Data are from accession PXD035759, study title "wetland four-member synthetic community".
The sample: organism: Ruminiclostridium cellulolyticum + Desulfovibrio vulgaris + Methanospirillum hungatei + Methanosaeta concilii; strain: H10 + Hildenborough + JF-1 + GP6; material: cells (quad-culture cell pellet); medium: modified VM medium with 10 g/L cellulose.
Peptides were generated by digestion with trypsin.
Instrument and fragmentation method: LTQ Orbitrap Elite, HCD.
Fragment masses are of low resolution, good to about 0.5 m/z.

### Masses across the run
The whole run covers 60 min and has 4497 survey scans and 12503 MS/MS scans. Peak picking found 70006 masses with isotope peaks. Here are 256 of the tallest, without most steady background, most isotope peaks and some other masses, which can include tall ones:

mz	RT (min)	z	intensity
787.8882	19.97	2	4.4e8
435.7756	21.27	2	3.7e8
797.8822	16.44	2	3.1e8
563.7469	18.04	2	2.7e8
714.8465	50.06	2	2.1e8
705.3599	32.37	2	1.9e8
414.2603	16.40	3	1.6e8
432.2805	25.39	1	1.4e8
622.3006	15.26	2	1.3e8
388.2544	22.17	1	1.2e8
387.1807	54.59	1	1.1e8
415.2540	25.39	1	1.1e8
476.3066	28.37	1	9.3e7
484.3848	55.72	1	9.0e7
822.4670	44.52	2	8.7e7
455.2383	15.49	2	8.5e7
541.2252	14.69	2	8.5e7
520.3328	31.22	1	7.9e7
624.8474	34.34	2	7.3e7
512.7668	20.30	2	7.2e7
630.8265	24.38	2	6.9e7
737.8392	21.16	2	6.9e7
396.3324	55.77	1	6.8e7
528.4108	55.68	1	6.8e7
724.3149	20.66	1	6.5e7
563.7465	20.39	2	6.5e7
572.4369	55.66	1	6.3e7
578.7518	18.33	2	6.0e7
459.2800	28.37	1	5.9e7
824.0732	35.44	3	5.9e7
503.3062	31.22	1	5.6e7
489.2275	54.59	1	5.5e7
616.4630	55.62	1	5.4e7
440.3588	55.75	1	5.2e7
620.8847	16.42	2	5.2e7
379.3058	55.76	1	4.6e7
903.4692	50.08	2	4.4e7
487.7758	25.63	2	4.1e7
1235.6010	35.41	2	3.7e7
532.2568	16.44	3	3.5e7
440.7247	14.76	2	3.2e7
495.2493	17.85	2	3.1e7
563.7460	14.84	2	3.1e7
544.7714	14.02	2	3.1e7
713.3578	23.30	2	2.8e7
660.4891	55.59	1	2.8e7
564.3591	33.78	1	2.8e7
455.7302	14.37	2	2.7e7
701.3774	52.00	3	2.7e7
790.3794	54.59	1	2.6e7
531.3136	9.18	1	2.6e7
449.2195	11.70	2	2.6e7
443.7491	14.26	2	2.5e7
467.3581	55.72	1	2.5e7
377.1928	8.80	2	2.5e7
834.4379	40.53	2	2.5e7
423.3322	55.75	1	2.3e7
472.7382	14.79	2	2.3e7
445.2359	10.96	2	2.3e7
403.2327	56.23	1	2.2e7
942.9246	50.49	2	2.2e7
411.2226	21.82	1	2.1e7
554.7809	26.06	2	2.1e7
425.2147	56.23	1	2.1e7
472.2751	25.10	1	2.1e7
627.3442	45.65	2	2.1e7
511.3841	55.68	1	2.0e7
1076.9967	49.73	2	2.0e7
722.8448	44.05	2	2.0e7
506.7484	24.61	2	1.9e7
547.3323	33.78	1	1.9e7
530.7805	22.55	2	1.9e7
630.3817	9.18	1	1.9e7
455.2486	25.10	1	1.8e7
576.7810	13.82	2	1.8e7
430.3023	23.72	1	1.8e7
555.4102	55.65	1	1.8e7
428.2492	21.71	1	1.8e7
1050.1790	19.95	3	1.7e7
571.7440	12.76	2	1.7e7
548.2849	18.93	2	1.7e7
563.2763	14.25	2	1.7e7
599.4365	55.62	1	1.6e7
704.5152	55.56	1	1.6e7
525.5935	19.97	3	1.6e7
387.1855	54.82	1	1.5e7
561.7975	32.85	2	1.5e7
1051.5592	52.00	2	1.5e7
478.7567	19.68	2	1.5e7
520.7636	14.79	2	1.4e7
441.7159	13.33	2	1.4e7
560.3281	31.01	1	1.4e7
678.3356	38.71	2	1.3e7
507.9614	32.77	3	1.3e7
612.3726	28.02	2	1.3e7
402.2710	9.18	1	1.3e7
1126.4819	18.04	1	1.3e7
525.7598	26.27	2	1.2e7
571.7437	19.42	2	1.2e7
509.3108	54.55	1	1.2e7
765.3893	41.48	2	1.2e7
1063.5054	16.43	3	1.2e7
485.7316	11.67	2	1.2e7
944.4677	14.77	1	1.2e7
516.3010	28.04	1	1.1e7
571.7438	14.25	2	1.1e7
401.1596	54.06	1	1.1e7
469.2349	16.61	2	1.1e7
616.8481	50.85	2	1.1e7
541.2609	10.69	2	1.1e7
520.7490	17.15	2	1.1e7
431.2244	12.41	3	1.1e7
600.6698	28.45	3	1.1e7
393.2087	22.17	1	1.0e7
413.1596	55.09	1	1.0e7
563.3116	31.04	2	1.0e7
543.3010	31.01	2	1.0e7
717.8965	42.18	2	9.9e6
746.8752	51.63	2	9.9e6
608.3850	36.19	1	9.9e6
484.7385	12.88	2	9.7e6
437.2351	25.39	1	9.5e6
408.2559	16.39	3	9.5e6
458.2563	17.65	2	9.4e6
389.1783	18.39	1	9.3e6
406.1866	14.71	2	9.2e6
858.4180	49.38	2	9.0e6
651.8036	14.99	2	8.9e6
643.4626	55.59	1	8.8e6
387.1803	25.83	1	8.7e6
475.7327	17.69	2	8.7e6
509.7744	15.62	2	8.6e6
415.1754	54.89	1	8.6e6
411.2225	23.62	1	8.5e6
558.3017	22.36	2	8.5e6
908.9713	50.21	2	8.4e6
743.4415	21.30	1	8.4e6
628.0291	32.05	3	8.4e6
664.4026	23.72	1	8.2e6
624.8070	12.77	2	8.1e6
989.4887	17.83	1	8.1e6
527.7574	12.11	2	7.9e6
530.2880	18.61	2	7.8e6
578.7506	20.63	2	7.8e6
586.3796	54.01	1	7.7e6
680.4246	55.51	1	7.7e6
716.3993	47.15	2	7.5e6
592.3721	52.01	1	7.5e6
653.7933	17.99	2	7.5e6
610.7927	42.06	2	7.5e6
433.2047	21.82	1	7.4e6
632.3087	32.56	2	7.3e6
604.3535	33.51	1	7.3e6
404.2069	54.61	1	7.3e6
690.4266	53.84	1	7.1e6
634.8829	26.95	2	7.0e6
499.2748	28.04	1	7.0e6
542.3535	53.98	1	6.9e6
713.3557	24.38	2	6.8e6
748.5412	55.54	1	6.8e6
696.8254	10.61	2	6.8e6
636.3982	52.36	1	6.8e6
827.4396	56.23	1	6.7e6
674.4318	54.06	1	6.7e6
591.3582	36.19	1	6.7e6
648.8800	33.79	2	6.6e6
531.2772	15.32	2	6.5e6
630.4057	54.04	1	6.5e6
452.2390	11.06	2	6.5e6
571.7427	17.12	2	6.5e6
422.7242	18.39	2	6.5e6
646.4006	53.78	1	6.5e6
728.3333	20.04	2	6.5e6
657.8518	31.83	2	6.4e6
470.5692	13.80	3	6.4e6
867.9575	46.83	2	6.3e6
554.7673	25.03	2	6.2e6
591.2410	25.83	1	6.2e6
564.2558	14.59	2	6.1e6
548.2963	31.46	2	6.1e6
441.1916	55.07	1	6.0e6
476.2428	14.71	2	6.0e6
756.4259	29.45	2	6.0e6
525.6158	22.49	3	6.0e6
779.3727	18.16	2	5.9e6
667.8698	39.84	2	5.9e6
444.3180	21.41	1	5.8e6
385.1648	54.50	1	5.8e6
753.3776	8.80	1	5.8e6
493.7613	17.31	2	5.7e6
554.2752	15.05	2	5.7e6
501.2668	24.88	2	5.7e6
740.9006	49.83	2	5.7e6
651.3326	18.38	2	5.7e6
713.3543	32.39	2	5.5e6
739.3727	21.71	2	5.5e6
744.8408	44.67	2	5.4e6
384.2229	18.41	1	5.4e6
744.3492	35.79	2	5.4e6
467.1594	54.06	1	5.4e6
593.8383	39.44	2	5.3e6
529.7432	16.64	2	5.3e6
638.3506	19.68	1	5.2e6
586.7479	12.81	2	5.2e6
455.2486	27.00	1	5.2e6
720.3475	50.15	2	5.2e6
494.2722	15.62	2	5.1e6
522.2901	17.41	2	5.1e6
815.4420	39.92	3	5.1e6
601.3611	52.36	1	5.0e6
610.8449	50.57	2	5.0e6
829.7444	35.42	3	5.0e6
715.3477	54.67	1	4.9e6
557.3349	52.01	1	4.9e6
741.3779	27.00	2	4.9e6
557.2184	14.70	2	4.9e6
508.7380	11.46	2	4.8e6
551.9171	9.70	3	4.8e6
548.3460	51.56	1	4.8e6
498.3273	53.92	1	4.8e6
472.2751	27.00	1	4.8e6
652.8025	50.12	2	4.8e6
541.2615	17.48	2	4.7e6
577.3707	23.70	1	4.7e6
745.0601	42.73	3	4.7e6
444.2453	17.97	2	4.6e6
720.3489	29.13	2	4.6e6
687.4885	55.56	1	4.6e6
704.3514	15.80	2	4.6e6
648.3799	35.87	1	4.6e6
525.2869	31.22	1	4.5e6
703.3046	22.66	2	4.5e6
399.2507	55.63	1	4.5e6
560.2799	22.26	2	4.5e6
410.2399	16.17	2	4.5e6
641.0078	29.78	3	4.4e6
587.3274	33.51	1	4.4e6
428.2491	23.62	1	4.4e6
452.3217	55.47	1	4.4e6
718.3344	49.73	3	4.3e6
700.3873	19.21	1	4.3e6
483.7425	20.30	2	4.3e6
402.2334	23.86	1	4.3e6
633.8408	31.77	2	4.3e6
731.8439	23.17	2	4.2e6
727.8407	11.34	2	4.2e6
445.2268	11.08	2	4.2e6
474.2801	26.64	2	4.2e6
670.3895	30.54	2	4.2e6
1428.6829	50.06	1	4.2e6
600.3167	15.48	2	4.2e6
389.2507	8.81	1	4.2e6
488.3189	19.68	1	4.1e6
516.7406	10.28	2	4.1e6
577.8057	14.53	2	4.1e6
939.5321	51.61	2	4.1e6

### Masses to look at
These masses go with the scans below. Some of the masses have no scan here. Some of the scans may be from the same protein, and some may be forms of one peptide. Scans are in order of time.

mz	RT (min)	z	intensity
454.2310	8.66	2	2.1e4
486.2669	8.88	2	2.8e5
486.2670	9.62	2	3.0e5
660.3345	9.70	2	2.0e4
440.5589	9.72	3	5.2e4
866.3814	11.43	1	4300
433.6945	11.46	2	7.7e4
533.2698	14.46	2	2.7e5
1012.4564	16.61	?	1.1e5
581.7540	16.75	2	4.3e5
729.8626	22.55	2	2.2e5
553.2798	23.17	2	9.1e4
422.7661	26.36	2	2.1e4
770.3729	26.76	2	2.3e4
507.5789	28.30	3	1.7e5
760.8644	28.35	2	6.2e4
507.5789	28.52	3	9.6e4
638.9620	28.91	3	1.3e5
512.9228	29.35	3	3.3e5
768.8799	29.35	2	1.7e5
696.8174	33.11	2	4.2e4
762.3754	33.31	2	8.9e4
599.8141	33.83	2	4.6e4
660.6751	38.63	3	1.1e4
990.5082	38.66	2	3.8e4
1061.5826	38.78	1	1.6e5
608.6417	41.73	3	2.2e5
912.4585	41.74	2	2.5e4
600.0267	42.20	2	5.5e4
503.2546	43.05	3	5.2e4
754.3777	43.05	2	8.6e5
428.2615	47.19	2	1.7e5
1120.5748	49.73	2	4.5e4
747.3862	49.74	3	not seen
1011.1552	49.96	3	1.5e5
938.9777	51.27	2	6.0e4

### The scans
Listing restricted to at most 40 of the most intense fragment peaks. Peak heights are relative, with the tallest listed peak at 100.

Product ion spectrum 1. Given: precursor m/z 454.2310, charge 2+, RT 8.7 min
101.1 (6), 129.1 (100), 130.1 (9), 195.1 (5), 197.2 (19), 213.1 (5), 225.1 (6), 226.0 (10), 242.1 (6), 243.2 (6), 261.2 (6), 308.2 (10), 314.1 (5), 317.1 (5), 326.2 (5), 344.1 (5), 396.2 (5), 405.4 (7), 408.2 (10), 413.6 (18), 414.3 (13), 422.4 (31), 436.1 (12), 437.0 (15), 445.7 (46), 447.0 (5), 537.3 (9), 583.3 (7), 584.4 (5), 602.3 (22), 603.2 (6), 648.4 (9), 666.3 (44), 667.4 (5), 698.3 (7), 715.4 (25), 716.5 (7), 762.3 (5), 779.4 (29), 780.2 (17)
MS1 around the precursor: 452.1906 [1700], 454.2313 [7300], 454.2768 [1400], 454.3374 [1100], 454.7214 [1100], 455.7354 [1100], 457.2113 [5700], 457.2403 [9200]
Fragment annotation: y2 261.2, y3 408.2, y4 537.3, y5 666.3, y6 779.4, y1-18 129.1, y6-17 762.3, b2-17 225.1, a1 101.1, precursor-18^2+ 445.7, y5 isotope 667.4, y6 isotope 780.2
Shortlist: {"KIEEM[Oxidation]NK": "99%"}
From: Small ribosomal subunit protein uS19 (rpsS, B8I7Y3)

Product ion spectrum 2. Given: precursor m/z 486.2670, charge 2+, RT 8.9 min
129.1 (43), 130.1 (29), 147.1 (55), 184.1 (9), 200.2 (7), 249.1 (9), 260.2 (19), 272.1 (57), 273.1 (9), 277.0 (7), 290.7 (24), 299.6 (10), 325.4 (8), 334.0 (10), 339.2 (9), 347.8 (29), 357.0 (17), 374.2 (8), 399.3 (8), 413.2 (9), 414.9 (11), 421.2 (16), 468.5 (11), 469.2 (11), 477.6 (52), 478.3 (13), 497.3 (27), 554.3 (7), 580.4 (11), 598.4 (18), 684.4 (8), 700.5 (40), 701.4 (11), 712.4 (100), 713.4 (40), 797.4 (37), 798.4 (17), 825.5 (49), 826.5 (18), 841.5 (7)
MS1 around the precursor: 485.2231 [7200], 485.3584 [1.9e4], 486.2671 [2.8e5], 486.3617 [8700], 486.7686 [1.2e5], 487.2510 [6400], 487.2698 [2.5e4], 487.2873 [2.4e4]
Fragment annotation: y1 147.1, y2 260.2, y3 374.2, y6 700.5, b2 272.1, b4 497.3, b4^2+ 249.1, b5 598.4, b6 712.4, b6^2+ 357.0, b7 825.5, b7^2+ 413.2, y7-18^2+ 399.3, b5-18 580.4, a1 129.1, a6 684.4, precursor-18^2+ 477.6, y6 isotope 701.4, b6 isotope 713.4, b7 isotope 826.5
Shortlist: {"RDPQTNIK": "99%"}
From: Uncharacterized protein (Ccel_3461, B8I286)

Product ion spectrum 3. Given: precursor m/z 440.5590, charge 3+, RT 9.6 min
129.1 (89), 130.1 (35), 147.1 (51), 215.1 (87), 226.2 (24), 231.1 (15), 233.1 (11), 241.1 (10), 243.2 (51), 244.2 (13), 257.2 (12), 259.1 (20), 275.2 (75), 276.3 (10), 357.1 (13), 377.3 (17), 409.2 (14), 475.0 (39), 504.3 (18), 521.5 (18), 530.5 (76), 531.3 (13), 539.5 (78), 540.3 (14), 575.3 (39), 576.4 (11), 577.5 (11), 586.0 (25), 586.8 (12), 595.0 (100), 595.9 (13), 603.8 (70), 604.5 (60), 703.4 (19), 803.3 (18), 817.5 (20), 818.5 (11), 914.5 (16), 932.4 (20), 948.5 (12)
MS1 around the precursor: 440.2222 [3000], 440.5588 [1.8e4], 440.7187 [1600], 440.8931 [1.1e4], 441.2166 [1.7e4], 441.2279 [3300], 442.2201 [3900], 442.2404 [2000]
Fragment annotation: y1 147.1, y2 275.2, y4 504.3, y5 575.3, y6 703.4, y7 817.5, y8 948.5, y8^2+ 475.0, y9^2+ 539.5, y10^2+ 603.8, b2 243.2, y1-18 129.1, y2-18 257.2, a2 215.1, y5 isotope 576.4, y7 isotope 818.5
Shortlist: {"IEEMNKANDKK": "99%"}
From: Small ribosomal subunit protein uS19 (rpsS, B8I7Y3)

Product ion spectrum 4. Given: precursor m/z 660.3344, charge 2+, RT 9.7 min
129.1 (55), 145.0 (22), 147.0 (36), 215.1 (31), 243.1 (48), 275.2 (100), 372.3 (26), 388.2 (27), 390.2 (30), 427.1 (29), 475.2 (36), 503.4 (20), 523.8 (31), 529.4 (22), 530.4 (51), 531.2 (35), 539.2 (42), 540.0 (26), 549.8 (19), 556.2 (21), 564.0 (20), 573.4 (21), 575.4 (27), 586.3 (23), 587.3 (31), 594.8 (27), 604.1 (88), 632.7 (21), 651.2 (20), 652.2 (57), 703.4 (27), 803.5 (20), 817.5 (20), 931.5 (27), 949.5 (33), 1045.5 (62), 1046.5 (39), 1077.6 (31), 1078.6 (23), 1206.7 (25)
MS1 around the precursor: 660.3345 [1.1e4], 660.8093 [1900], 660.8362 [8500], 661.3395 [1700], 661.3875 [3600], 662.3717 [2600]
Same neutral mass as scan 3, at another charge and at about the same time. Shared peaks include that scan's b2, y1, y2, y5, y6, y7, y9^2+ and y10^2+.
Fragment annotation: y1 147.0, y2 275.2, y3 390.2, y5 575.4, y6 703.4, y7 817.5, y9 1077.6, y9^2+ 539.2, y10 1206.7, y10^2+ 604.1, b2 243.1, b4 503.4, b9 1045.5, b10^2+ 587.3, y1-18 129.1, y8-17 931.5, y10-18^2+ 594.8, a2 215.1, b3 or y3-18 372.3, a4 or y8^2+ 475.2, precursor-18^2+ 651.2, b9 isotope 1046.5, y9 isotope 1078.6
Shortlist: {"IEEMNKANDKK": "99%"}
From: Small ribosomal subunit protein uS19 (rpsS, B8I7Y3)

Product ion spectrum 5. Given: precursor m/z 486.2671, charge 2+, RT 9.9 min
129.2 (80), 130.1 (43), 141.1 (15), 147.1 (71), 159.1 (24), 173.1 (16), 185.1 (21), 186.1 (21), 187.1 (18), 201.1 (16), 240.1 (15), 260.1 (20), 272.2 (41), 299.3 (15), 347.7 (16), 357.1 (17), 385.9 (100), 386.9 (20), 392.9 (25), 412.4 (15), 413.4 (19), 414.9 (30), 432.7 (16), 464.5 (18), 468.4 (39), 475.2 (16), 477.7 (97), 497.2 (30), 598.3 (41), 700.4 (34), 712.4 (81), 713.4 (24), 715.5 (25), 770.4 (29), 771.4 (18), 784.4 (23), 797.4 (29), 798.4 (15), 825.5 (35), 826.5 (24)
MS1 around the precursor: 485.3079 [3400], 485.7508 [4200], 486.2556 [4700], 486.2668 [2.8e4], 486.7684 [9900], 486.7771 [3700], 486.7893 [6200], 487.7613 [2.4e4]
The same precursor as scan 2. Recurring here: that scan's b4, b5, b6, b7, b7^2+, y1, y2 and y6.
Fragment annotation: y1 147.1, y2 260.1, y4 475.2, y6 700.4, b2 272.2, b4 497.2, b5 598.3, b6 712.4, b7 825.5, b7^2+ 413.4, a1 129.2, y7-18 or a7 797.4, precursor-18^2+ 477.7, b6 isotope 713.4
Shortlist: {"RDPQTNIK": "98%"}
From: Uncharacterized protein (Ccel_3461, B8I286)

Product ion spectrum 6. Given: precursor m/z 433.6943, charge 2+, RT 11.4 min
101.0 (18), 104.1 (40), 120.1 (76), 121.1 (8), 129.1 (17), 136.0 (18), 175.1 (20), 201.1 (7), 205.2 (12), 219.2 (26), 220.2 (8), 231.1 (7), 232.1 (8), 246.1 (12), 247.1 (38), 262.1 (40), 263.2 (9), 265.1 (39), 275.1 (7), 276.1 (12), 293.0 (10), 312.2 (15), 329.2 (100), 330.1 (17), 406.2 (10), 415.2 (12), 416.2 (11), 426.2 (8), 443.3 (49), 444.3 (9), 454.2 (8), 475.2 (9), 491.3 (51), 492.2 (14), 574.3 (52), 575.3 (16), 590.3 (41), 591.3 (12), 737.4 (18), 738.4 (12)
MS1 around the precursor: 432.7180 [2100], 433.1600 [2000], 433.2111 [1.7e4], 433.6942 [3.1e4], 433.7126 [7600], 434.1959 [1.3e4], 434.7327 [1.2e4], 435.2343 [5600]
Fragment annotation: y1 175.1, y2 232.1, y3 329.2, y4 443.3, y5 574.3, y6 737.4, b2 293.0, y3-17 312.2, y4-17 426.2, b2-18 275.1, b3-18 406.2, a2 265.1, Imm-M 104.1, Imm-Y 136.0, y4 isotope 444.3, y5 isotope 575.3
Shortlist: {"EYMNPGR": "99%"}
From: Pyridoxal-dependent decarboxylase (Ccel_1039, B8I9E1)

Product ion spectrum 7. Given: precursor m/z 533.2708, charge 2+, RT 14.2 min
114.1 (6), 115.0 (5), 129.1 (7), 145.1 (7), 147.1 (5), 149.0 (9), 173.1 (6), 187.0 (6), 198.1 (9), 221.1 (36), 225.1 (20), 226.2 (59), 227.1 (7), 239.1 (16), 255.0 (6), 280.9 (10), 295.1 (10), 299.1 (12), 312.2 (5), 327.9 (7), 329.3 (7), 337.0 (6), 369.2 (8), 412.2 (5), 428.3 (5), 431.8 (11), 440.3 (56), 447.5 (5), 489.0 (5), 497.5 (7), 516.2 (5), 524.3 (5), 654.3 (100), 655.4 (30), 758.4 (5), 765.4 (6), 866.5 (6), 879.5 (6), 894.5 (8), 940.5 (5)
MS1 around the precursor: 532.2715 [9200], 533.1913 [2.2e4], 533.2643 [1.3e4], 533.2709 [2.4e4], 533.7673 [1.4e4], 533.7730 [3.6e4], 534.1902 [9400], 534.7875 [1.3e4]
Fragment annotation: none made
Shortlist: not identified

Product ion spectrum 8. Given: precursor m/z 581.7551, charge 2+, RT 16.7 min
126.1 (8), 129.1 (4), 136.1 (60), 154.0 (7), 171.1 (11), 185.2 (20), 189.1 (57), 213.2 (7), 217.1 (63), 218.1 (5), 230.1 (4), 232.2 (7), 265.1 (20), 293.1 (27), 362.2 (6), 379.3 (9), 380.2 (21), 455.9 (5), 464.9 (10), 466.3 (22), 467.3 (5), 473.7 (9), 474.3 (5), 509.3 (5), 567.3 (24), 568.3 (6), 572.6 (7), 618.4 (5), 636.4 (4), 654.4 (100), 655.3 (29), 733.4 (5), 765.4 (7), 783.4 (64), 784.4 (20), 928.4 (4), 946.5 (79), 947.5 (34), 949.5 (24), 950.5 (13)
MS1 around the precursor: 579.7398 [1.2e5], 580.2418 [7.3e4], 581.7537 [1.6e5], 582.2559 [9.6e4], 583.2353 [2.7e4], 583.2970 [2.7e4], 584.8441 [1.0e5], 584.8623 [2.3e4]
Fragment annotation: y2 232.2, y3 379.3, y4 466.3, y5 567.3, y6 654.4, y7 783.4, y8 946.5, y8^2+ 473.7, b2 217.1, b3 380.2, b4 509.3, y6-18 636.4, y7-18 765.4, y8-18 928.4, y8-18^2+ 464.9, b3-18 362.2, a2 189.1, Imm-Y 136.1, y4 isotope 467.3, y6 isotope 655.3, y8 isotope 947.5
Shortlist: {"SEYESTSFGR": "99%"}
From: Sulfatase (Ccel_0371, B8I5T9)

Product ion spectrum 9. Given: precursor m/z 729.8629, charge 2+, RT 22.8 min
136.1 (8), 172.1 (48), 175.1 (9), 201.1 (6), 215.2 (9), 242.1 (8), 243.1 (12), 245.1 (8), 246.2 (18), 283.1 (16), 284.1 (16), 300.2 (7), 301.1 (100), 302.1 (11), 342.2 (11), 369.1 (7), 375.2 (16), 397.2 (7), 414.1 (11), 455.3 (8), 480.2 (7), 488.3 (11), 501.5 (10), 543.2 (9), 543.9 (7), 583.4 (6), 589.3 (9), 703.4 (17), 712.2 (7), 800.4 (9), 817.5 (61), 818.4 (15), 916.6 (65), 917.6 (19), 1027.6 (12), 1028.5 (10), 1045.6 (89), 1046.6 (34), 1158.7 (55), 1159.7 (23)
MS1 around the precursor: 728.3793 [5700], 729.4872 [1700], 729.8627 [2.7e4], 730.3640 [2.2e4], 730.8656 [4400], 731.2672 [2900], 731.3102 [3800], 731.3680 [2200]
Fragment annotation: none made
Shortlist: no peptide assigned

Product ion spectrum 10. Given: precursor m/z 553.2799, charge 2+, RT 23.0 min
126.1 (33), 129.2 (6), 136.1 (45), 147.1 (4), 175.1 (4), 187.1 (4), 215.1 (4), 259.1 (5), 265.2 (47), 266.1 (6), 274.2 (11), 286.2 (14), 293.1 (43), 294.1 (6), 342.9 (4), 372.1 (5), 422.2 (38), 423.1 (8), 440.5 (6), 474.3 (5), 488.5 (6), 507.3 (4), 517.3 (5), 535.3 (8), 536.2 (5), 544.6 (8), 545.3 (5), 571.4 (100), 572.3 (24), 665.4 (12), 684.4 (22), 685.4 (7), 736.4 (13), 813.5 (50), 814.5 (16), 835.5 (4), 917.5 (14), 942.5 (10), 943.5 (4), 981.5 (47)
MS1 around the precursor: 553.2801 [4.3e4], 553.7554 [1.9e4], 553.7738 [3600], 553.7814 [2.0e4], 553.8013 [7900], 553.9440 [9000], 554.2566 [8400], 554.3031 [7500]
Fragment annotation: y1 175.1, y2 274.2, y4 474.3, y5 571.4, y5^2+ 286.2, y6 684.4, y6^2+ 342.9, y7 813.5, y8 942.5, b2 293.1, b3 422.2, b4 535.3, b4-18 517.3, a2 265.2, a4 507.3, b3 isotope 423.1, y5 isotope 572.3, y7 isotope 814.5, y8 isotope 943.5
Shortlist: {"YEELPAEVR": "99%"}
From: Radical SAM domain protein (Ccel_0603, B8I760)

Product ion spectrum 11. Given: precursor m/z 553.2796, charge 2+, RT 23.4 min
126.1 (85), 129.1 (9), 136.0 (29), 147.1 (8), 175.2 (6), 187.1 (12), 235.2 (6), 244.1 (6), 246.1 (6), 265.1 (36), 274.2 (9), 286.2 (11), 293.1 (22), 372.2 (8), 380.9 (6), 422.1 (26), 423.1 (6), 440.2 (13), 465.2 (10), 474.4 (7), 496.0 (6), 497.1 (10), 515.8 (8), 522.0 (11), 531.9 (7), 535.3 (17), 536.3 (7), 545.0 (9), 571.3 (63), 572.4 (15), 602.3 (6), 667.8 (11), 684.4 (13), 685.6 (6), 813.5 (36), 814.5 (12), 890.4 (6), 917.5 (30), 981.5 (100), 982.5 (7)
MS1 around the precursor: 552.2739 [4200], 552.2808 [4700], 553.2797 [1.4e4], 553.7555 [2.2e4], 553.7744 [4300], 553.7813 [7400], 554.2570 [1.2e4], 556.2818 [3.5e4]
Same precursor as scan 10 and at about the same time. Shared peaks include scan 10's b4, y1, y2, y4, y5, y5^2+, y6 and y7.
Fragment annotation: y1 175.2, y2 274.2, y4 474.4, y5 571.3, y5^2+ 286.2, y6 684.4, y7 813.5, b2 293.1, b3 422.1, b4 535.3, a2 265.1, b3 isotope 423.1, b4 isotope 536.3, y5 isotope 572.4, y6 isotope 685.6, y7 isotope 814.5
Shortlist: {"YEELPAEVR": "99%"}
From: Radical SAM domain protein (Ccel_0603, B8I760)

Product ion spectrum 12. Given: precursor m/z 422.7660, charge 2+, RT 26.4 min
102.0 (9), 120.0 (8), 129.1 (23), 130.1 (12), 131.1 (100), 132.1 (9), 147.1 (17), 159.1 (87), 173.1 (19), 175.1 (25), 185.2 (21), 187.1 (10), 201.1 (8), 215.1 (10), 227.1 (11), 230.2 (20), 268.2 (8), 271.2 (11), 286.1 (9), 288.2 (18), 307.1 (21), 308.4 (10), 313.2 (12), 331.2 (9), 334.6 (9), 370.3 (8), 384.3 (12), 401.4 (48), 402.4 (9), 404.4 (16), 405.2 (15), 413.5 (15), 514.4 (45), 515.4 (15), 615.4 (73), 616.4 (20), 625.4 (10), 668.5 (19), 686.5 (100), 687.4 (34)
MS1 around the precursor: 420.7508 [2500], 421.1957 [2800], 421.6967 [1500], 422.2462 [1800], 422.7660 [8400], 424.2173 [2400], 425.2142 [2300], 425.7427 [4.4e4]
Fragment annotation: y1 175.1, y2 288.2, y3 401.4, y4 514.4, y5 615.4, y5^2+ 308.4, y6 686.5, b2 159.1, b3 230.2, b4 331.2, y2-17 271.2, y3-17 384.3, y6-18 668.5, y7-18^2+ 370.3, b4-18 313.2, a2 131.1, y3 isotope 402.4, y4 isotope 515.4, y5 isotope 616.4, y6 isotope 687.4
Shortlist: {"SAATLLLR": "99%"}
From: Thermosome subunit gamma (thsC, F4BUS8, Methanothrix soehngenii)

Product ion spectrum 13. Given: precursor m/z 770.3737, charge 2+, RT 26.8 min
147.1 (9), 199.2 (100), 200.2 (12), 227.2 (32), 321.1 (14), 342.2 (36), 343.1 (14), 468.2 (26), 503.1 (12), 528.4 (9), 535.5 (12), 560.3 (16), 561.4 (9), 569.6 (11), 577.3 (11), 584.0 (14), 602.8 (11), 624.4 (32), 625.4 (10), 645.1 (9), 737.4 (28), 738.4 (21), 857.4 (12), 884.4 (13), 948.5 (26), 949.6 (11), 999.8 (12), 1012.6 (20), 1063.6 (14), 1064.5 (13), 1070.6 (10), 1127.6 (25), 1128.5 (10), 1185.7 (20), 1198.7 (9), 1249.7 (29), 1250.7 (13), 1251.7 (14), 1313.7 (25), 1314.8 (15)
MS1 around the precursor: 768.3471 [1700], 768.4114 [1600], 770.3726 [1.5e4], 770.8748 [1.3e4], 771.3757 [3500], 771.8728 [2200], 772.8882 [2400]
Fragment annotation: y1 147.1, y3 321.1, y4 468.2, y6 624.4, y7 737.4, y8 884.4, y10 1012.6, y11 1127.6, y12 1198.7, y13 1313.7, b2 227.2, b3 342.2, b5 528.4, a2 199.2, y6 isotope 625.4, y11 isotope 1128.5, y13 isotope 1314.8
Shortlist: {"LIDADGAM[Oxidation]LGVM[Oxidation]SSK": "99%"}
From: Translation initiation factor IF-3 (infC, B8I6V5)

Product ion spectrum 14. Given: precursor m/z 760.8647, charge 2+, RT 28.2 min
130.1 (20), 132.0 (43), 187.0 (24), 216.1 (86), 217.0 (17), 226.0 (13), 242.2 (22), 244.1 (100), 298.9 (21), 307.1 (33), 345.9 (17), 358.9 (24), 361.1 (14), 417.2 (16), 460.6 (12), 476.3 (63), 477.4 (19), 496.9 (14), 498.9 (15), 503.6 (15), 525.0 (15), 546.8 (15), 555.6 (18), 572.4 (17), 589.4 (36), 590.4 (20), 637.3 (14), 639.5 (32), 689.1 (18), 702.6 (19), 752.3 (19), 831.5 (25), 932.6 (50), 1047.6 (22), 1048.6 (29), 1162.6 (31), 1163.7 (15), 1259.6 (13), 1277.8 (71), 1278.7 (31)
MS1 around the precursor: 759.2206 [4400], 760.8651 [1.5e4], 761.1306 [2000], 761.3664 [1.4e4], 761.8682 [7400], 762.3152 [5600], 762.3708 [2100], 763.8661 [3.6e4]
Fragment annotation: y4 476.3, y5 589.4, y6 702.6, y7 831.5, y8 932.6, y9 1047.6, y10 1162.6, y11 1277.8, y11^2+ 639.5, b2 244.1, y1-17 130.1, y5-17 572.4, y11-18 1259.6, b2-18 226.0, a2 216.1, y4 isotope 477.4, y10 isotope 1163.7, y11 isotope 1278.7
Shortlist: {"GWDDDTELISNKK": "99%"}
From: Outer membrane efflux protein (Ccel_3395, B8I1P8)

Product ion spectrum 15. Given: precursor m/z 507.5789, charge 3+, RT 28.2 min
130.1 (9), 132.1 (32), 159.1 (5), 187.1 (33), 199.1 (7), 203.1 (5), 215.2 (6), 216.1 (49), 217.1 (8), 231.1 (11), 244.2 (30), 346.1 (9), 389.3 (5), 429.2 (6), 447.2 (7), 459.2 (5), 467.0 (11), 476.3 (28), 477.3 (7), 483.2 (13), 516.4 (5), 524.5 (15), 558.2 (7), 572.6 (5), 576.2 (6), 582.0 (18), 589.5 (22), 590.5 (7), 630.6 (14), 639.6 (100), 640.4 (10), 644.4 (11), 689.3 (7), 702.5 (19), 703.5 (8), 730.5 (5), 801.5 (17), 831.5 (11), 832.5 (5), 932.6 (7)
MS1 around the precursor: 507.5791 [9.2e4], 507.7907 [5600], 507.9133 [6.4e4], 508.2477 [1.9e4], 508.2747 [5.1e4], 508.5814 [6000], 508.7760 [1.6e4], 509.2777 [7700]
Same neutral mass as scan 14, in a different charge state and at about the same time. Shared peaks include scan 14's b2, y4, y5, y6, y7, y8 and y11^2+.
Fragment annotation: y3 389.3, y4 476.3, y5 589.5, y6 702.5, y7 831.5, y8 932.6, y9^2+ 524.5, y10^2+ 582.0, y11^2+ 639.6, b2 244.2, b6^2+ 346.1, y1-17 130.1, y4-17 459.2, y11-18^2+ 630.6, a2 216.1, y8^2+ or b8^2+ 467.0, Imm-W 159.1, y4 isotope 477.3, y5 isotope 590.5, y6 isotope 703.5, y7 isotope 832.5
Shortlist: {"GWDDDTELISNKK": "99%"}
From: Outer membrane efflux protein (Ccel_3395, B8I1P8)

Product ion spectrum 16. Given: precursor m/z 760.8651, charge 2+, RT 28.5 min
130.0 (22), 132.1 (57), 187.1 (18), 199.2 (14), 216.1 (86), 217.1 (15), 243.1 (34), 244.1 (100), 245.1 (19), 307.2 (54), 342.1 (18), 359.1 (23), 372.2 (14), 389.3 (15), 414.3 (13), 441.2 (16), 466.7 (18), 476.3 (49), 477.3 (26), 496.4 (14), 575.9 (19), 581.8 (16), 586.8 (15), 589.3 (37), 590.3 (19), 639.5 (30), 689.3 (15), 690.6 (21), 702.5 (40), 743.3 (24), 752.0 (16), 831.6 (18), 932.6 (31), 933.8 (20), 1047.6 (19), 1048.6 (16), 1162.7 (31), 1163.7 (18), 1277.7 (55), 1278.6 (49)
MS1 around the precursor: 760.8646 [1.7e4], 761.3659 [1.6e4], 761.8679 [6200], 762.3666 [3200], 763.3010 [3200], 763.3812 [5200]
The same neutral mass as scan 15, in a different charge state and at about the same time. The peaks in common include that scan's b2, y3, y4, y6, y7, y8, y10^2+ and y11^2+.
Fragment annotation: y3 389.3, y4 476.3, y6 702.5, y7 831.6, y8 932.6, y8^2+ 466.7, y9 1047.6, y10 1162.7, y10^2+ 581.8, y11 1277.7, y11^2+ 639.5, b2 244.1, b3 359.1, y1-17 130.0, y3-17 372.2, b3-17 342.1, a2 216.1, y5 or b5 589.3, precursor-18^2+ 752.0, y9 isotope 1048.6, y10 isotope 1163.7, y11 isotope 1278.6
Shortlist: {"GWDDDTELISNKK": "99%"}
From: Outer membrane efflux protein (Ccel_3395, B8I1P8)

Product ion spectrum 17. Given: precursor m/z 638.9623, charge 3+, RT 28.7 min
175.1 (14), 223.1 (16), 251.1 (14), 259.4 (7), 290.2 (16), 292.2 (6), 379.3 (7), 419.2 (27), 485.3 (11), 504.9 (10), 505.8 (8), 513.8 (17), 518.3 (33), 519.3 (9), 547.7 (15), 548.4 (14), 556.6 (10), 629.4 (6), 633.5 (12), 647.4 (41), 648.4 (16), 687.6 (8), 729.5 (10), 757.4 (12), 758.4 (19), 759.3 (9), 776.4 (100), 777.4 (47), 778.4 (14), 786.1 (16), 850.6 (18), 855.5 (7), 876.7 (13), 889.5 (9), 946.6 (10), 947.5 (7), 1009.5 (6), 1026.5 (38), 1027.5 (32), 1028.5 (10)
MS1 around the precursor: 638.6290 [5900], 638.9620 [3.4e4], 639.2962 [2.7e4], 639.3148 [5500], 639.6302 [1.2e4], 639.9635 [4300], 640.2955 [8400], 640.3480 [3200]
Fragment annotation: y1 175.1, y2 290.2, y3 419.2, y4 518.3, y5 647.4, y6 776.4, y7 889.5, y8 946.6, y12^2+ 687.6, y15^2+ 876.7, b2 251.1, b7 855.5, b8^2+ 485.3, b9 1026.5, b9^2+ 513.8, y5-18 629.4, y6-18 758.4, b9-17 1009.5, b9-18^2+ 504.9, a2 223.1, y4 isotope 519.3, y5 isotope 648.4, y6 isotope 777.4, y8 isotope 947.5
Shortlist: {"YSYKPDTNGIEEVEDR": "99%"}
From: Outer membrane efflux protein (Ccel_3395, B8I1P8)

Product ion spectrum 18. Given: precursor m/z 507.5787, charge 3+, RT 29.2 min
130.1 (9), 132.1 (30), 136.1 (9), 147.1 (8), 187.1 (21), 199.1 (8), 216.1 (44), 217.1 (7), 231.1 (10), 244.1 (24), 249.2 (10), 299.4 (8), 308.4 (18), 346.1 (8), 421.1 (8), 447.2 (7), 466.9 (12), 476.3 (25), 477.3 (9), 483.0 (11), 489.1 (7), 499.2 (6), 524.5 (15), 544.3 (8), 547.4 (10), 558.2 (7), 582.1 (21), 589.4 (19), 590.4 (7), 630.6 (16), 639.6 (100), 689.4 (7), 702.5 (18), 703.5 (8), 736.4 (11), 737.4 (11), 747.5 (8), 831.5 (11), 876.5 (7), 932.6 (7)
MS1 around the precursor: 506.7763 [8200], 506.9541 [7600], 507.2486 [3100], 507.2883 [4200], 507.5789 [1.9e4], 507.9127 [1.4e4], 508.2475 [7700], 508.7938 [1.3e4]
Same neutral mass as scan 14, in a different charge state. Shared peaks include scan 14's b2, y4, y5, y6, y7, y8 and y11^2+.
Fragment annotation: y1 147.1, y4 476.3, y5 589.4, y6 702.5, y7 831.5, y8 932.6, y9^2+ 524.5, y10^2+ 582.1, y11^2+ 639.6, b2 244.1, y1-17 130.1, a2 216.1, y8^2+ or b8^2+ 466.9, y4 isotope 477.3, y5 isotope 590.4, y6 isotope 703.5
Shortlist: {"GWDDDTELISNKK": "99%"}
From: Outer membrane efflux protein (Ccel_3395, B8I1P8)

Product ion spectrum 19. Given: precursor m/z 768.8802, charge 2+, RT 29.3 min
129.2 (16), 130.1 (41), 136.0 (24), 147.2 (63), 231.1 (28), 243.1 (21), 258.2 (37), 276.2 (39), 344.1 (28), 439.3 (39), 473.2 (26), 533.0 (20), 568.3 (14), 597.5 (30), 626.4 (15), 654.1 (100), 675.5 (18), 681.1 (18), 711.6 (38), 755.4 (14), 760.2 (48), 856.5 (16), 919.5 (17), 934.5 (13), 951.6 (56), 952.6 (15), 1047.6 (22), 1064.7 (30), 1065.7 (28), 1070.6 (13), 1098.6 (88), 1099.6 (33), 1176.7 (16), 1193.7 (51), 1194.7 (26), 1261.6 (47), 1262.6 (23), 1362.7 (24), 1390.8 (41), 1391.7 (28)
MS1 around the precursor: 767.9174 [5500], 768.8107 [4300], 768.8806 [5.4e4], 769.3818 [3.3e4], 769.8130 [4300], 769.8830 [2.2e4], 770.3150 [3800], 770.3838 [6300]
Fragment annotation: y1 147.2, y2 276.2, y3 439.3, y7 951.6, y8 1064.7, y8^2+ 533.0, y9 1193.7, y9^2+ 597.5, y10^2+ 654.1, y11^2+ 711.6, b2 231.1, b3 344.1, b4 473.2, b7 856.5, b9 1098.6, b10 1261.6, b11 1390.8, y1-18 129.2, y1-17 130.1, y2-18 258.2, y7-17 934.5, y8-17 1047.6, y9-17 1176.7, a9 1070.6, a11 1362.7, y4 or b5-18 568.3, precursor-18^2+ 760.2, Imm-Y 136.0, y7 isotope 952.6, b9 isotope 1099.6, y9 isotope 1194.7, b10 isotope 1262.6, b11 isotope 1391.7
Shortlist: {"DDIEINRLEYEK": "99%"}
From: Outer membrane efflux protein (Ccel_3395, B8I1P8)

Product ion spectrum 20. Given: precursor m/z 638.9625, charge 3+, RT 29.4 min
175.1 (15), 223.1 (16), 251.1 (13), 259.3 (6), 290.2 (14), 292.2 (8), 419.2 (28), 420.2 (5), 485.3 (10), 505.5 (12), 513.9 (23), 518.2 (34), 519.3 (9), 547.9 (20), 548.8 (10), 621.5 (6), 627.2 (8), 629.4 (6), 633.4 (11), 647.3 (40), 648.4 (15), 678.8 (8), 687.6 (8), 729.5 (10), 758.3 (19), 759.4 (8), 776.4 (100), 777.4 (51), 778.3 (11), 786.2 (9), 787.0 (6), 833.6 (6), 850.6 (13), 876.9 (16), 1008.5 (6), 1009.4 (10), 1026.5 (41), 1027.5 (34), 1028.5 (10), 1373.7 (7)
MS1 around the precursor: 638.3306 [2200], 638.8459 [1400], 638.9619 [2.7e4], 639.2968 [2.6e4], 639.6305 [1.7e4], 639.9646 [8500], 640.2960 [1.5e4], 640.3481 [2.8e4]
The same precursor as scan 17. Recurring here: that scan's y1, y2, y3, y4, y5, y6, y12^2+ and y15^2+.
Fragment annotation: y1 175.1, y2 290.2, y3 419.2, y4 518.2, y5 647.3, y6 776.4, y12 1373.7, y12^2+ 687.6, y15^2+ 876.9, b2 251.1, b8^2+ 485.3, b9 1026.5, b9^2+ 513.9, y5-18 629.4, y6-18 758.3, b9-18 1008.5, a2 223.1, y3 isotope 420.2, y4 isotope 519.3, y5 isotope 648.4, y6-18 isotope 759.4, y6 isotope 777.4, b9 isotope 1027.5
Shortlist: {"YSYKPDTNGIEEVEDR": "99%"}
From: Outer membrane efflux protein (Ccel_3395, B8I1P8)

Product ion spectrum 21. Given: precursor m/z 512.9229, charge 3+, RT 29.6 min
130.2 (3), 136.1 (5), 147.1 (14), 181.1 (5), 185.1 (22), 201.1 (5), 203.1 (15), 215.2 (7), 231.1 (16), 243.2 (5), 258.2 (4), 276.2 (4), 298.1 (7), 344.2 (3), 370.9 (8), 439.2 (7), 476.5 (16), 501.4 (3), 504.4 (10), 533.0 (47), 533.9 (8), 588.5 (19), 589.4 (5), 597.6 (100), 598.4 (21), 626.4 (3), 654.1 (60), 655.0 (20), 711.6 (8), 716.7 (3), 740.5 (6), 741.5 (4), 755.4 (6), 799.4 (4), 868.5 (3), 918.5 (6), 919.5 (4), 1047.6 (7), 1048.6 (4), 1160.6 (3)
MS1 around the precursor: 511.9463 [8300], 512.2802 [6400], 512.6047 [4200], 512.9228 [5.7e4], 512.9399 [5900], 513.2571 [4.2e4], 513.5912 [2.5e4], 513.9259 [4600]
The same neutral mass as scan 19, at another charge and at about the same time. Shared peaks include scan 19's b3, y1, y2, y3, y8^2+, y9^2+, y10^2+ and y11^2+.
Fragment annotation: y1 147.1, y2 276.2, y3 439.2, y8^2+ 533.0, y9^2+ 597.6, y10^2+ 654.1, y11^2+ 711.6, b2 231.1, b3 344.2, y2-18 258.2, y8-17 1047.6, y9-18^2+ 588.5, a2 203.1, y7^2+ or b8-18^2+ 476.5, Imm-Y 136.1, y8-17 isotope 1048.6
Shortlist: {"DDIEINRLEYEK": "99%"}
From: Outer membrane efflux protein (Ccel_3395, B8I1P8)

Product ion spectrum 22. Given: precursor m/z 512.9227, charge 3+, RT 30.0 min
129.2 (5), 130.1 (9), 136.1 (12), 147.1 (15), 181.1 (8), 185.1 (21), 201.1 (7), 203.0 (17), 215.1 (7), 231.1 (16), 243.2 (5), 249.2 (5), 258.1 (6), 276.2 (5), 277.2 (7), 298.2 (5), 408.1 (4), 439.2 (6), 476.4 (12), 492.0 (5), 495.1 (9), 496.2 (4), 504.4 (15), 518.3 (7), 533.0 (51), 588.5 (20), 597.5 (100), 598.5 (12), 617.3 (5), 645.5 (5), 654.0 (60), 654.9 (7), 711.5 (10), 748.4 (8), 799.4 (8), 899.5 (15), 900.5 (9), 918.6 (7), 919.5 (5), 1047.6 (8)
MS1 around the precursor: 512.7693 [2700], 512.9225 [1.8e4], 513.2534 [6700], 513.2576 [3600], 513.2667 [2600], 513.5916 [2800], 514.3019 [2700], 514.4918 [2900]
Same neutral mass as scan 19, at another charge. Shared peaks include scan 19's b2, y1, y2, y3, y8^2+, y9^2+, y10^2+ and y11^2+.
Fragment annotation: y1 147.1, y2 276.2, y3 439.2, y8^2+ 533.0, y9^2+ 597.5, y10^2+ 654.0, y11^2+ 711.5, b2 231.1, y1-18 129.2, y1-17 130.1, y2-18 258.1, y8-17 1047.6, y9-18^2+ 588.5, a2 203.0, y7^2+ or b8-18^2+ 476.4, Imm-Y 136.1
Shortlist: {"DDIEINRLEYEK": "99%"}
From: Outer membrane efflux protein (Ccel_3395, B8I1P8)

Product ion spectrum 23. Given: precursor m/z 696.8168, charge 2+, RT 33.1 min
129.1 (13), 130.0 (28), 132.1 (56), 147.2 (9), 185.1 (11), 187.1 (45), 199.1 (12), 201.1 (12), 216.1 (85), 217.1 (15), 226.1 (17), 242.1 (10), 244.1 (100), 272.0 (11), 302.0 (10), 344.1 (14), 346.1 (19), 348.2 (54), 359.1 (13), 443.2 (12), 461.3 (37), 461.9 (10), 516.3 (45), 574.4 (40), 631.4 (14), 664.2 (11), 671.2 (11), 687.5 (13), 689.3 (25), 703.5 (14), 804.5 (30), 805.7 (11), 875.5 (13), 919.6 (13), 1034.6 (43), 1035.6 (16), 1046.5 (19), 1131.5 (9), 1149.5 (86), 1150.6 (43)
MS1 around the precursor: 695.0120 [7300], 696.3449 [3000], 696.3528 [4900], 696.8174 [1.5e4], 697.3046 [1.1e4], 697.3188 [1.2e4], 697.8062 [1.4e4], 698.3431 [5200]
Compared with scan 18, the neutral mass is about 128.10 Da lighter. Recurring here: that scan's b2 and y1. Moved by the same mass: scan 18's y4 to 348.2 (y3 here), y5 to 461.3 (y4 here), y6 to 574.4 (y5 here), y7 to 703.5 (y6 here), y8 to 804.5 (y7 here).
Fragment annotation: y1 147.2, y3 348.2, y4 461.3, y5 574.4, y6 703.5, y7 804.5, y8 919.6, y9 1034.6, y10 1149.5, b2 244.1, b3 359.1, y1-18 129.1, y1-17 130.0, y10-18 1131.5, b2-18 226.1, a2 216.1, y7 isotope 805.7, y9 isotope 1035.6, y10 isotope 1150.6
Shortlist: {"GWDDDTELISNK": "99%"}
From: Outer membrane efflux protein (Ccel_3395, B8I1P8)

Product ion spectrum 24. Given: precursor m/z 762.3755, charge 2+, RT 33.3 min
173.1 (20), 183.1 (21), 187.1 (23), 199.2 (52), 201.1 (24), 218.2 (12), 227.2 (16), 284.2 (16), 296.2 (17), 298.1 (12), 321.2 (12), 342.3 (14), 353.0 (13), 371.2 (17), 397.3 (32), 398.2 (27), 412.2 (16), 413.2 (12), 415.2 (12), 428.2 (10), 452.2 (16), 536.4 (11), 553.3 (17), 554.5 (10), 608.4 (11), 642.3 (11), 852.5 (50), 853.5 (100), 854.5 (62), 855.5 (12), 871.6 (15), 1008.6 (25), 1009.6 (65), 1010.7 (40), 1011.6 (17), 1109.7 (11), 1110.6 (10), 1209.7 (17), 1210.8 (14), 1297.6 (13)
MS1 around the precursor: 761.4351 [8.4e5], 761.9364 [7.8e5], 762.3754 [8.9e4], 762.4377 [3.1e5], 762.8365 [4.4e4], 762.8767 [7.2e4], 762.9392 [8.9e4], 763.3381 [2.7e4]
Against scan 13, the neutral mass is about 16.00 Da lighter. Recurring here: scan 13's b2, b3 and y3. Shifted by that mass: that scan's y4 to 452.2, y6 to 608.4, y13 to 1297.6.
Fragment annotation: y3 321.2, y4 452.2, y6 608.4, y13 1297.6, b2 227.2, b3 342.3, a2 199.2
Shortlist: {"LIDADGAM[Oxidation]LGVMSSK": "90%"}
From: Translation initiation factor IF-3 (infC, B8I6V5)

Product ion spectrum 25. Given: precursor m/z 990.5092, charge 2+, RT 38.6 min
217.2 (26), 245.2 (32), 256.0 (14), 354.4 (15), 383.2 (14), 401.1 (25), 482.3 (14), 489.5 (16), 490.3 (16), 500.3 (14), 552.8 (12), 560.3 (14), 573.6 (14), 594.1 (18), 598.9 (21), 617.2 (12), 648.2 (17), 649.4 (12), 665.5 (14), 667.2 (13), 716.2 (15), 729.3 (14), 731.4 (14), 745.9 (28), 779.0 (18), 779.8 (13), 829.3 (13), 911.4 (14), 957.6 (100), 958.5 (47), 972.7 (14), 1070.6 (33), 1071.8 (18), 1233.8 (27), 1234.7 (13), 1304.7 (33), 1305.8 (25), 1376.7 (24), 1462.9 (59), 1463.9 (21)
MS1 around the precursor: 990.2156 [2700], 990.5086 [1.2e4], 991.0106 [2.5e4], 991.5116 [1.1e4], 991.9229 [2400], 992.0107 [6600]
Fragment annotation: y4 489.5, y5 560.3, y9 957.6, y10 1070.6, y11 1233.8, y12 1304.7, y14 1462.9, b2 245.2, b4-18 401.1, b5-18 500.3, b8-18 729.3, a2 217.2, a5 490.3, y9 isotope 958.5, y10 isotope 1071.8, y11 isotope 1234.7, y12 isotope 1305.8, y14 isotope 1463.9
Shortlist: {"MISSVSAAYIPDNAATLQK": "99%"}
From: Uncharacterized protein (Ccel_3461, B8I286)

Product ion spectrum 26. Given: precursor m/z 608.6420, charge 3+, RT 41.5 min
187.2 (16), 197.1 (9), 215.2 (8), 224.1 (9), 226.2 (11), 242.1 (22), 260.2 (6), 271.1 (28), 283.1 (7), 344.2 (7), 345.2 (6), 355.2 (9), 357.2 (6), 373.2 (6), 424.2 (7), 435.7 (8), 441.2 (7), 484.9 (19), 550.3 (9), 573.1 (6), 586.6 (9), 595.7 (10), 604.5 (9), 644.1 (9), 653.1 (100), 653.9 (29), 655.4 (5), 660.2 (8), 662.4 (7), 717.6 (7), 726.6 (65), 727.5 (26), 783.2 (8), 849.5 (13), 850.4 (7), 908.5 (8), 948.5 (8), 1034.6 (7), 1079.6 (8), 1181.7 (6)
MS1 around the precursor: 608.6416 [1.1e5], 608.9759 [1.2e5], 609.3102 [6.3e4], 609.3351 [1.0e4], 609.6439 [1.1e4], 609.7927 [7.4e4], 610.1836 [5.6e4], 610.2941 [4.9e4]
Fragment annotation: y2 271.1, y4 441.2, y6 655.4, y8 849.5, y9 948.5, y10 1079.6, y11^2+ 604.5, y12^2+ 653.1, y12^3+ 435.7, y13^2+ 726.6, y13^3+ 484.9, y14^2+ 783.2, b3 260.2, b4 373.2, b4^2+ 187.2, y12-18^2+ 644.1, b3-18 242.1, b4-18 355.2, y11-18^2+ or y11-17^2+ 595.7, y8 isotope 850.4
Shortlist: {"ASTIFPQMVGHTIAVHD": "99%"}
From: Small ribosomal subunit protein uS19 (rpsS, B8I7Y3)

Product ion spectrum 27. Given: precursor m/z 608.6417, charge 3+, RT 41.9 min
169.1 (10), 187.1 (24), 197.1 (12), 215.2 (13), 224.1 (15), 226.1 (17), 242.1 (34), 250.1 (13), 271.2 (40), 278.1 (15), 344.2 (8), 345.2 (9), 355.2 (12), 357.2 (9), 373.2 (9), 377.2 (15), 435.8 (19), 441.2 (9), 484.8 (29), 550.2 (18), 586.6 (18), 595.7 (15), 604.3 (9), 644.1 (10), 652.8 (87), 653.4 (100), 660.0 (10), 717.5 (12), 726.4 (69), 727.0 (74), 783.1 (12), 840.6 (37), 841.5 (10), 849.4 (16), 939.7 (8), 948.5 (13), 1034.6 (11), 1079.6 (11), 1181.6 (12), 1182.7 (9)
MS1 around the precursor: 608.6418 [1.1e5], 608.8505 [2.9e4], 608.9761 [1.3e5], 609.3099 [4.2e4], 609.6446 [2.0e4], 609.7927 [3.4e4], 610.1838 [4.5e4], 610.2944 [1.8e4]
The same precursor as scan 26 and at about the same time. Shared peaks include scan 26's y9, y10, y11^2+, y12^2+, y12^3+, y13^2+, y13^3+ and y14^2+.
Fragment annotation: y2 271.2, y4 441.2, y8 849.4, y9 948.5, y10 1079.6, y11^2+ 604.3, y12^2+ 652.8, y12^3+ 435.8, y13^2+ 726.4, y13^3+ 484.8, y14^2+ 783.1, b4 373.2, y12-18^2+ 644.1, b3-18 242.1, b4-18 355.2, y8-18^3+ or y5^2+ 278.1, y13-18^2+ or a7 717.5
Shortlist: {"ASTIFPQMVGHTIAVHD": "99%"}
From: Small ribosomal subunit protein uS19 (rpsS, B8I7Y3)

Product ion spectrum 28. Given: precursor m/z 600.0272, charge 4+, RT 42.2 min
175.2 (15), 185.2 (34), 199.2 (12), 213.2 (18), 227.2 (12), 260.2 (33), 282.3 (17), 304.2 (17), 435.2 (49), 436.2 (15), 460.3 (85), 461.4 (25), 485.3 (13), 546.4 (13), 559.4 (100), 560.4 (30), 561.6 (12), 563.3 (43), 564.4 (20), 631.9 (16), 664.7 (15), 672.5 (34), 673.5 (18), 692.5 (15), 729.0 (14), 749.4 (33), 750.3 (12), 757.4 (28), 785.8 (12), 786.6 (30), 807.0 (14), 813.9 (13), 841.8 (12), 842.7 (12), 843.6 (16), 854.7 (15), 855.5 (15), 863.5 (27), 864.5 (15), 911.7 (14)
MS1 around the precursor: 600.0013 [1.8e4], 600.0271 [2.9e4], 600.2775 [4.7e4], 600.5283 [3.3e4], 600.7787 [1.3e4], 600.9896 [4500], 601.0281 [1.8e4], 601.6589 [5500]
Fragment annotation: none made
Shortlist: not identified

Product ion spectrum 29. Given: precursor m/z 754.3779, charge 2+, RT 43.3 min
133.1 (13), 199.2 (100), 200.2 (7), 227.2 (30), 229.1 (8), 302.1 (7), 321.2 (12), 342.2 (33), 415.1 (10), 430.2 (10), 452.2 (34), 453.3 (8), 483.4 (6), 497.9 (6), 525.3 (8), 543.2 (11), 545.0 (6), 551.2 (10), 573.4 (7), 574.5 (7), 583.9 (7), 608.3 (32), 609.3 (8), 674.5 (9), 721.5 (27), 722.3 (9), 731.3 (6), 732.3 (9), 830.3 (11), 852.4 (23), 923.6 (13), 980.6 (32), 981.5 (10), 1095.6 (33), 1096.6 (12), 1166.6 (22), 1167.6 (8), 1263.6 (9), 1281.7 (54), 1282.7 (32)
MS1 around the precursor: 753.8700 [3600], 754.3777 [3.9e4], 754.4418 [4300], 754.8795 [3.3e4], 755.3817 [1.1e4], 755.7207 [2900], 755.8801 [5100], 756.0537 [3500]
Relative to scan 24, this peptide measures about 16.00 Da lighter. Recurring here: scan 24's b2, b3, y3, y4 and y6. Moved by the same mass: scan 24's y13 to 1281.7.
Fragment annotation: y3 321.2, y4 452.2, y5 551.2, y6 608.3, y7 721.5, y8 852.4, y9 923.6, y10 980.6, y11 1095.6, y12 1166.6, y12^2+ 583.9, y13 1281.7, b2 227.2, b3 342.2, y13-18 1263.6, a2 199.2, y4 isotope 453.3, y6 isotope 609.3, y7 isotope 722.3, y10 isotope 981.5, y11 isotope 1096.6, y12 isotope 1167.6, y13 isotope 1282.7
Shortlist: {"LIDADGAMLGVMSSK": "99%"}
From: Translation initiation factor IF-3 (infC, B8I6V5)

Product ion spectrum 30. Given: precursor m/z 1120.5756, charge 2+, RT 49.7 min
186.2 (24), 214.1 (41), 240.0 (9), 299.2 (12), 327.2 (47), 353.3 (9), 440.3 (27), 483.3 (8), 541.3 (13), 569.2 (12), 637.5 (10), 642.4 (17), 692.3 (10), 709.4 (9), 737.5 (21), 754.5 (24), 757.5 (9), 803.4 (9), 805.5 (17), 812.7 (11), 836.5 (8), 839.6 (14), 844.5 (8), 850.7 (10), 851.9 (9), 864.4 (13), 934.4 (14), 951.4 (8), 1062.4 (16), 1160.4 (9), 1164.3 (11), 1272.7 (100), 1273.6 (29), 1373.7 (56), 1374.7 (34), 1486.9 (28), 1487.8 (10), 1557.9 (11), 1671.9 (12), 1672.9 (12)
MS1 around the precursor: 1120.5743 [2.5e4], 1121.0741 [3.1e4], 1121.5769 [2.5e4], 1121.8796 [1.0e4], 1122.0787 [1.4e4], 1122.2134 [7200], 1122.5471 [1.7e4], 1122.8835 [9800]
Fragment annotation: y6 642.4, y7 805.5, y8 934.4, y9 1062.4, y11 1272.7, y12 1373.7, y13 1486.9, y14 1557.9, y15 1671.9, y15^2+ 836.5, b2 214.1, b3 327.2, b4 440.3, b5 569.2, b7 754.5, b7-17 737.5, a3 299.2, a5 541.3, a8 839.6, a2 or y2-18 186.2, y11 isotope 1273.6, y12 isotope 1374.7, y13 isotope 1487.8, y15 isotope 1672.9
Shortlist: {"NVLLENAITPIQQ[Deamidated]YSYTSGK": "90%", "NVLLENAITPIQ[Deamidated]QYSYTSGK": "5%"}
From: HTH OST-type domain-containing protein (Ccel_0707, B8I7S9)

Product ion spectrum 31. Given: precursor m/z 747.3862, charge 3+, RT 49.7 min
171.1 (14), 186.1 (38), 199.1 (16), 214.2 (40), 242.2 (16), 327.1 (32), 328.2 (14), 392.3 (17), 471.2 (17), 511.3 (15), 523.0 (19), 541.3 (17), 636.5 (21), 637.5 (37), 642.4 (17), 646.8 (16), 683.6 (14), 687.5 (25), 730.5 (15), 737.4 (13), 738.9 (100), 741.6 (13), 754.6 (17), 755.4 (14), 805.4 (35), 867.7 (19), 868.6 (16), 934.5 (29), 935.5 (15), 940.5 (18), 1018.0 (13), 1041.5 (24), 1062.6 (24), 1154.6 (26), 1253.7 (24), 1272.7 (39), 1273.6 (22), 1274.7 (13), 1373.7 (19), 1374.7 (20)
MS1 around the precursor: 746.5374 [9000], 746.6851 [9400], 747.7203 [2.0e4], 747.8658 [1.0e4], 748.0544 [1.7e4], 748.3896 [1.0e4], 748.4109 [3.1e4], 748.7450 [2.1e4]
The same neutral mass as scan 30, at another charge and at about the same time. Recurring here: that scan's b3, b7, y6, y7, y8, y9, y11 and y12.
Fragment annotation: y4 392.3, y6 642.4, y7 805.4, y8 934.5, y9 1062.6, y11 1272.7, y12 1373.7, y12^2+ 687.5, b2 214.2, b3 327.1, b6 683.6, b7 754.6, b7-17 737.4, a2 or y2-18 186.1, precursor-18^3+ 741.6, y8 isotope 935.5, y11 isotope 1273.6, y12 isotope 1374.7
Shortlist: {"NVLLENAITPIQQ[Deamidated]YSYTSGK": "90%", "NVLLENAITPIQ[Deamidated]QYSYTSGK": "10%"}
From: HTH OST-type domain-containing protein (Ccel_0707, B8I7S9)

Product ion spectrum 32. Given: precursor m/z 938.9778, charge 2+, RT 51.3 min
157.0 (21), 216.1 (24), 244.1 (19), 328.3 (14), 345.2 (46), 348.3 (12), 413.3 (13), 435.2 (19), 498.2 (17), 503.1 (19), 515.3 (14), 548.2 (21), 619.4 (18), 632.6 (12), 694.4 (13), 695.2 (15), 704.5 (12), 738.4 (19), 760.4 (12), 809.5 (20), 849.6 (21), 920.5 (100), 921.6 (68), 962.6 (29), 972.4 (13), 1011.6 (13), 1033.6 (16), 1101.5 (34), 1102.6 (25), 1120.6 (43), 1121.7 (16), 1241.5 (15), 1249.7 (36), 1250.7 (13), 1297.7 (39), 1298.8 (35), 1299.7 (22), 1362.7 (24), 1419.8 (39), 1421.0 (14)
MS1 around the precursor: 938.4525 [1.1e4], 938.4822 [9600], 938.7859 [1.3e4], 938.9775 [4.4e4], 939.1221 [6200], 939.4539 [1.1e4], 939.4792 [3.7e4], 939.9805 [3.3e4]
Fragment annotation: y3 348.3, y4 435.2, y5 548.2, y6 619.4, y8 849.6, y9 962.6, y10 1033.6, y11 1120.6, y12 1249.7, y13 1362.7, y14 1419.8, b2 216.1, b3 345.2, b5 515.3, b3-17 328.3, b5-17 498.2, b10-17 1011.6, y11 isotope 1121.7, y12 isotope 1250.7, y14 isotope 1421.0
Shortlist: {"TNELGLESAIETALSNSK": "99%"}
From: Outer membrane efflux protein (Ccel_3395, B8I1P8)

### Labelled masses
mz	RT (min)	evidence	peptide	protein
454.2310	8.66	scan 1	KIEEM[Oxidation]NK	rpsS
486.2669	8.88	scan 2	RDPQTNIK	Uncharacterized protein (B8I286)
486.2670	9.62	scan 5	RDPQTNIK	Uncharacterized protein (B8I286)
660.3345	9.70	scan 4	IEEMNKANDKK	rpsS
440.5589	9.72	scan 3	IEEMNKANDKK	rpsS
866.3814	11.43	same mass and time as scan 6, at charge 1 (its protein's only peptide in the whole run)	EYMNPGR	Pyridoxal-dependent decarboxylase (B8I9E1) (rests on one peptide)
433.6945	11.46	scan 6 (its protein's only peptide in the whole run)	EYMNPGR	Pyridoxal-dependent decarboxylase (B8I9E1) (rests on one peptide)
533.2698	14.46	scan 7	not assigned	-
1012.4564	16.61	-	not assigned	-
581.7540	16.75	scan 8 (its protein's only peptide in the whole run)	SEYESTSFGR	Sulfatase (B8I5T9) (rests on one peptide)
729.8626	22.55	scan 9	not assigned	-
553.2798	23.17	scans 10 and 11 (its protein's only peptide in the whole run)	YEELPAEVR	Radical SAM domain protein (B8I760) (rests on one peptide)
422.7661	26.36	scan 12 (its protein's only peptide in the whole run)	SAATLLLR	thsC (rests on one peptide)
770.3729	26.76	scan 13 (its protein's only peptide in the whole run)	LIDADGAM[Oxidation]LGVM[Oxidation]SSK	infC (rests on one peptide)
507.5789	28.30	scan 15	GWDDDTELISNKK	Outer membrane efflux protein (B8I1P8)
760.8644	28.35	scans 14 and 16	GWDDDTELISNKK	Outer membrane efflux protein (B8I1P8)
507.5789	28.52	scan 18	GWDDDTELISNKK	Outer membrane efflux protein (B8I1P8)
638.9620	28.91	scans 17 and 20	YSYKPDTNGIEEVEDR	Outer membrane efflux protein (B8I1P8)
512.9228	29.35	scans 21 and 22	DDIEINRLEYEK	Outer membrane efflux protein (B8I1P8)
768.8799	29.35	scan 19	DDIEINRLEYEK	Outer membrane efflux protein (B8I1P8)
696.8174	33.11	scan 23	GWDDDTELISNK	Outer membrane efflux protein (B8I1P8)
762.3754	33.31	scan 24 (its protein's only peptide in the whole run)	LIDADGAM[Oxidation]LGVMSSK	infC (rests on one peptide)
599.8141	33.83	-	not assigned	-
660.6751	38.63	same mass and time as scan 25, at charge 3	MISSVSAAYIPDNAATLQK	Uncharacterized protein (B8I286)
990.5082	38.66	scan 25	MISSVSAAYIPDNAATLQK	Uncharacterized protein (B8I286)
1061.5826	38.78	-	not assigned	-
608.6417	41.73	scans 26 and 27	ASTIFPQMVGHTIAVHD	rpsS
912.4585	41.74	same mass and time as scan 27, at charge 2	ASTIFPQMVGHTIAVHD	rpsS
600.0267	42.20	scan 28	not assigned	-
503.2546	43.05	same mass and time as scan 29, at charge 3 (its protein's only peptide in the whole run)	LIDADGAMLGVMSSK	infC (rests on one peptide)
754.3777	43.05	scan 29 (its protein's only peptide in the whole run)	LIDADGAMLGVMSSK	infC (rests on one peptide)
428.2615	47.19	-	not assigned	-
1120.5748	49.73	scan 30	NVLLENAITPIQQ[Deamidated]YSYTSGK (site uncertain)	HTH OST-type domain-containing protein (B8I7S9)
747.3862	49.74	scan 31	NVLLENAITPIQQ[Deamidated]YSYTSGK (site uncertain)	HTH OST-type domain-containing protein (B8I7S9)
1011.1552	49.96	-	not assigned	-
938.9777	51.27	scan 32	TNELGLESAIETALSNSK	Outer membrane efflux protein (B8I1P8)

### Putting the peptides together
- Scans 1, 3, 4, 26 and 27: 3 peptides of Small ribosomal subunit protein uS19 (rpsS, B8I7Y3). These scans cover residues 18-29 and 37-53 of its 93 residues.
- Scans 2, 5 and 25: 2 peptides of Uncharacterized protein (Ccel_3461, B8I286). These scans cover residues 19-37 and 338-345 of its 386 residues.
- Scans 14, 15, 16, 17, 18, 19, 20, 21, 22, 23 and 32: 5 peptides of Outer membrane efflux protein (Ccel_3395, B8I1P8). These scans cover residues 28-45, 75-87, 254-269 and 300-311 of its 365 residues.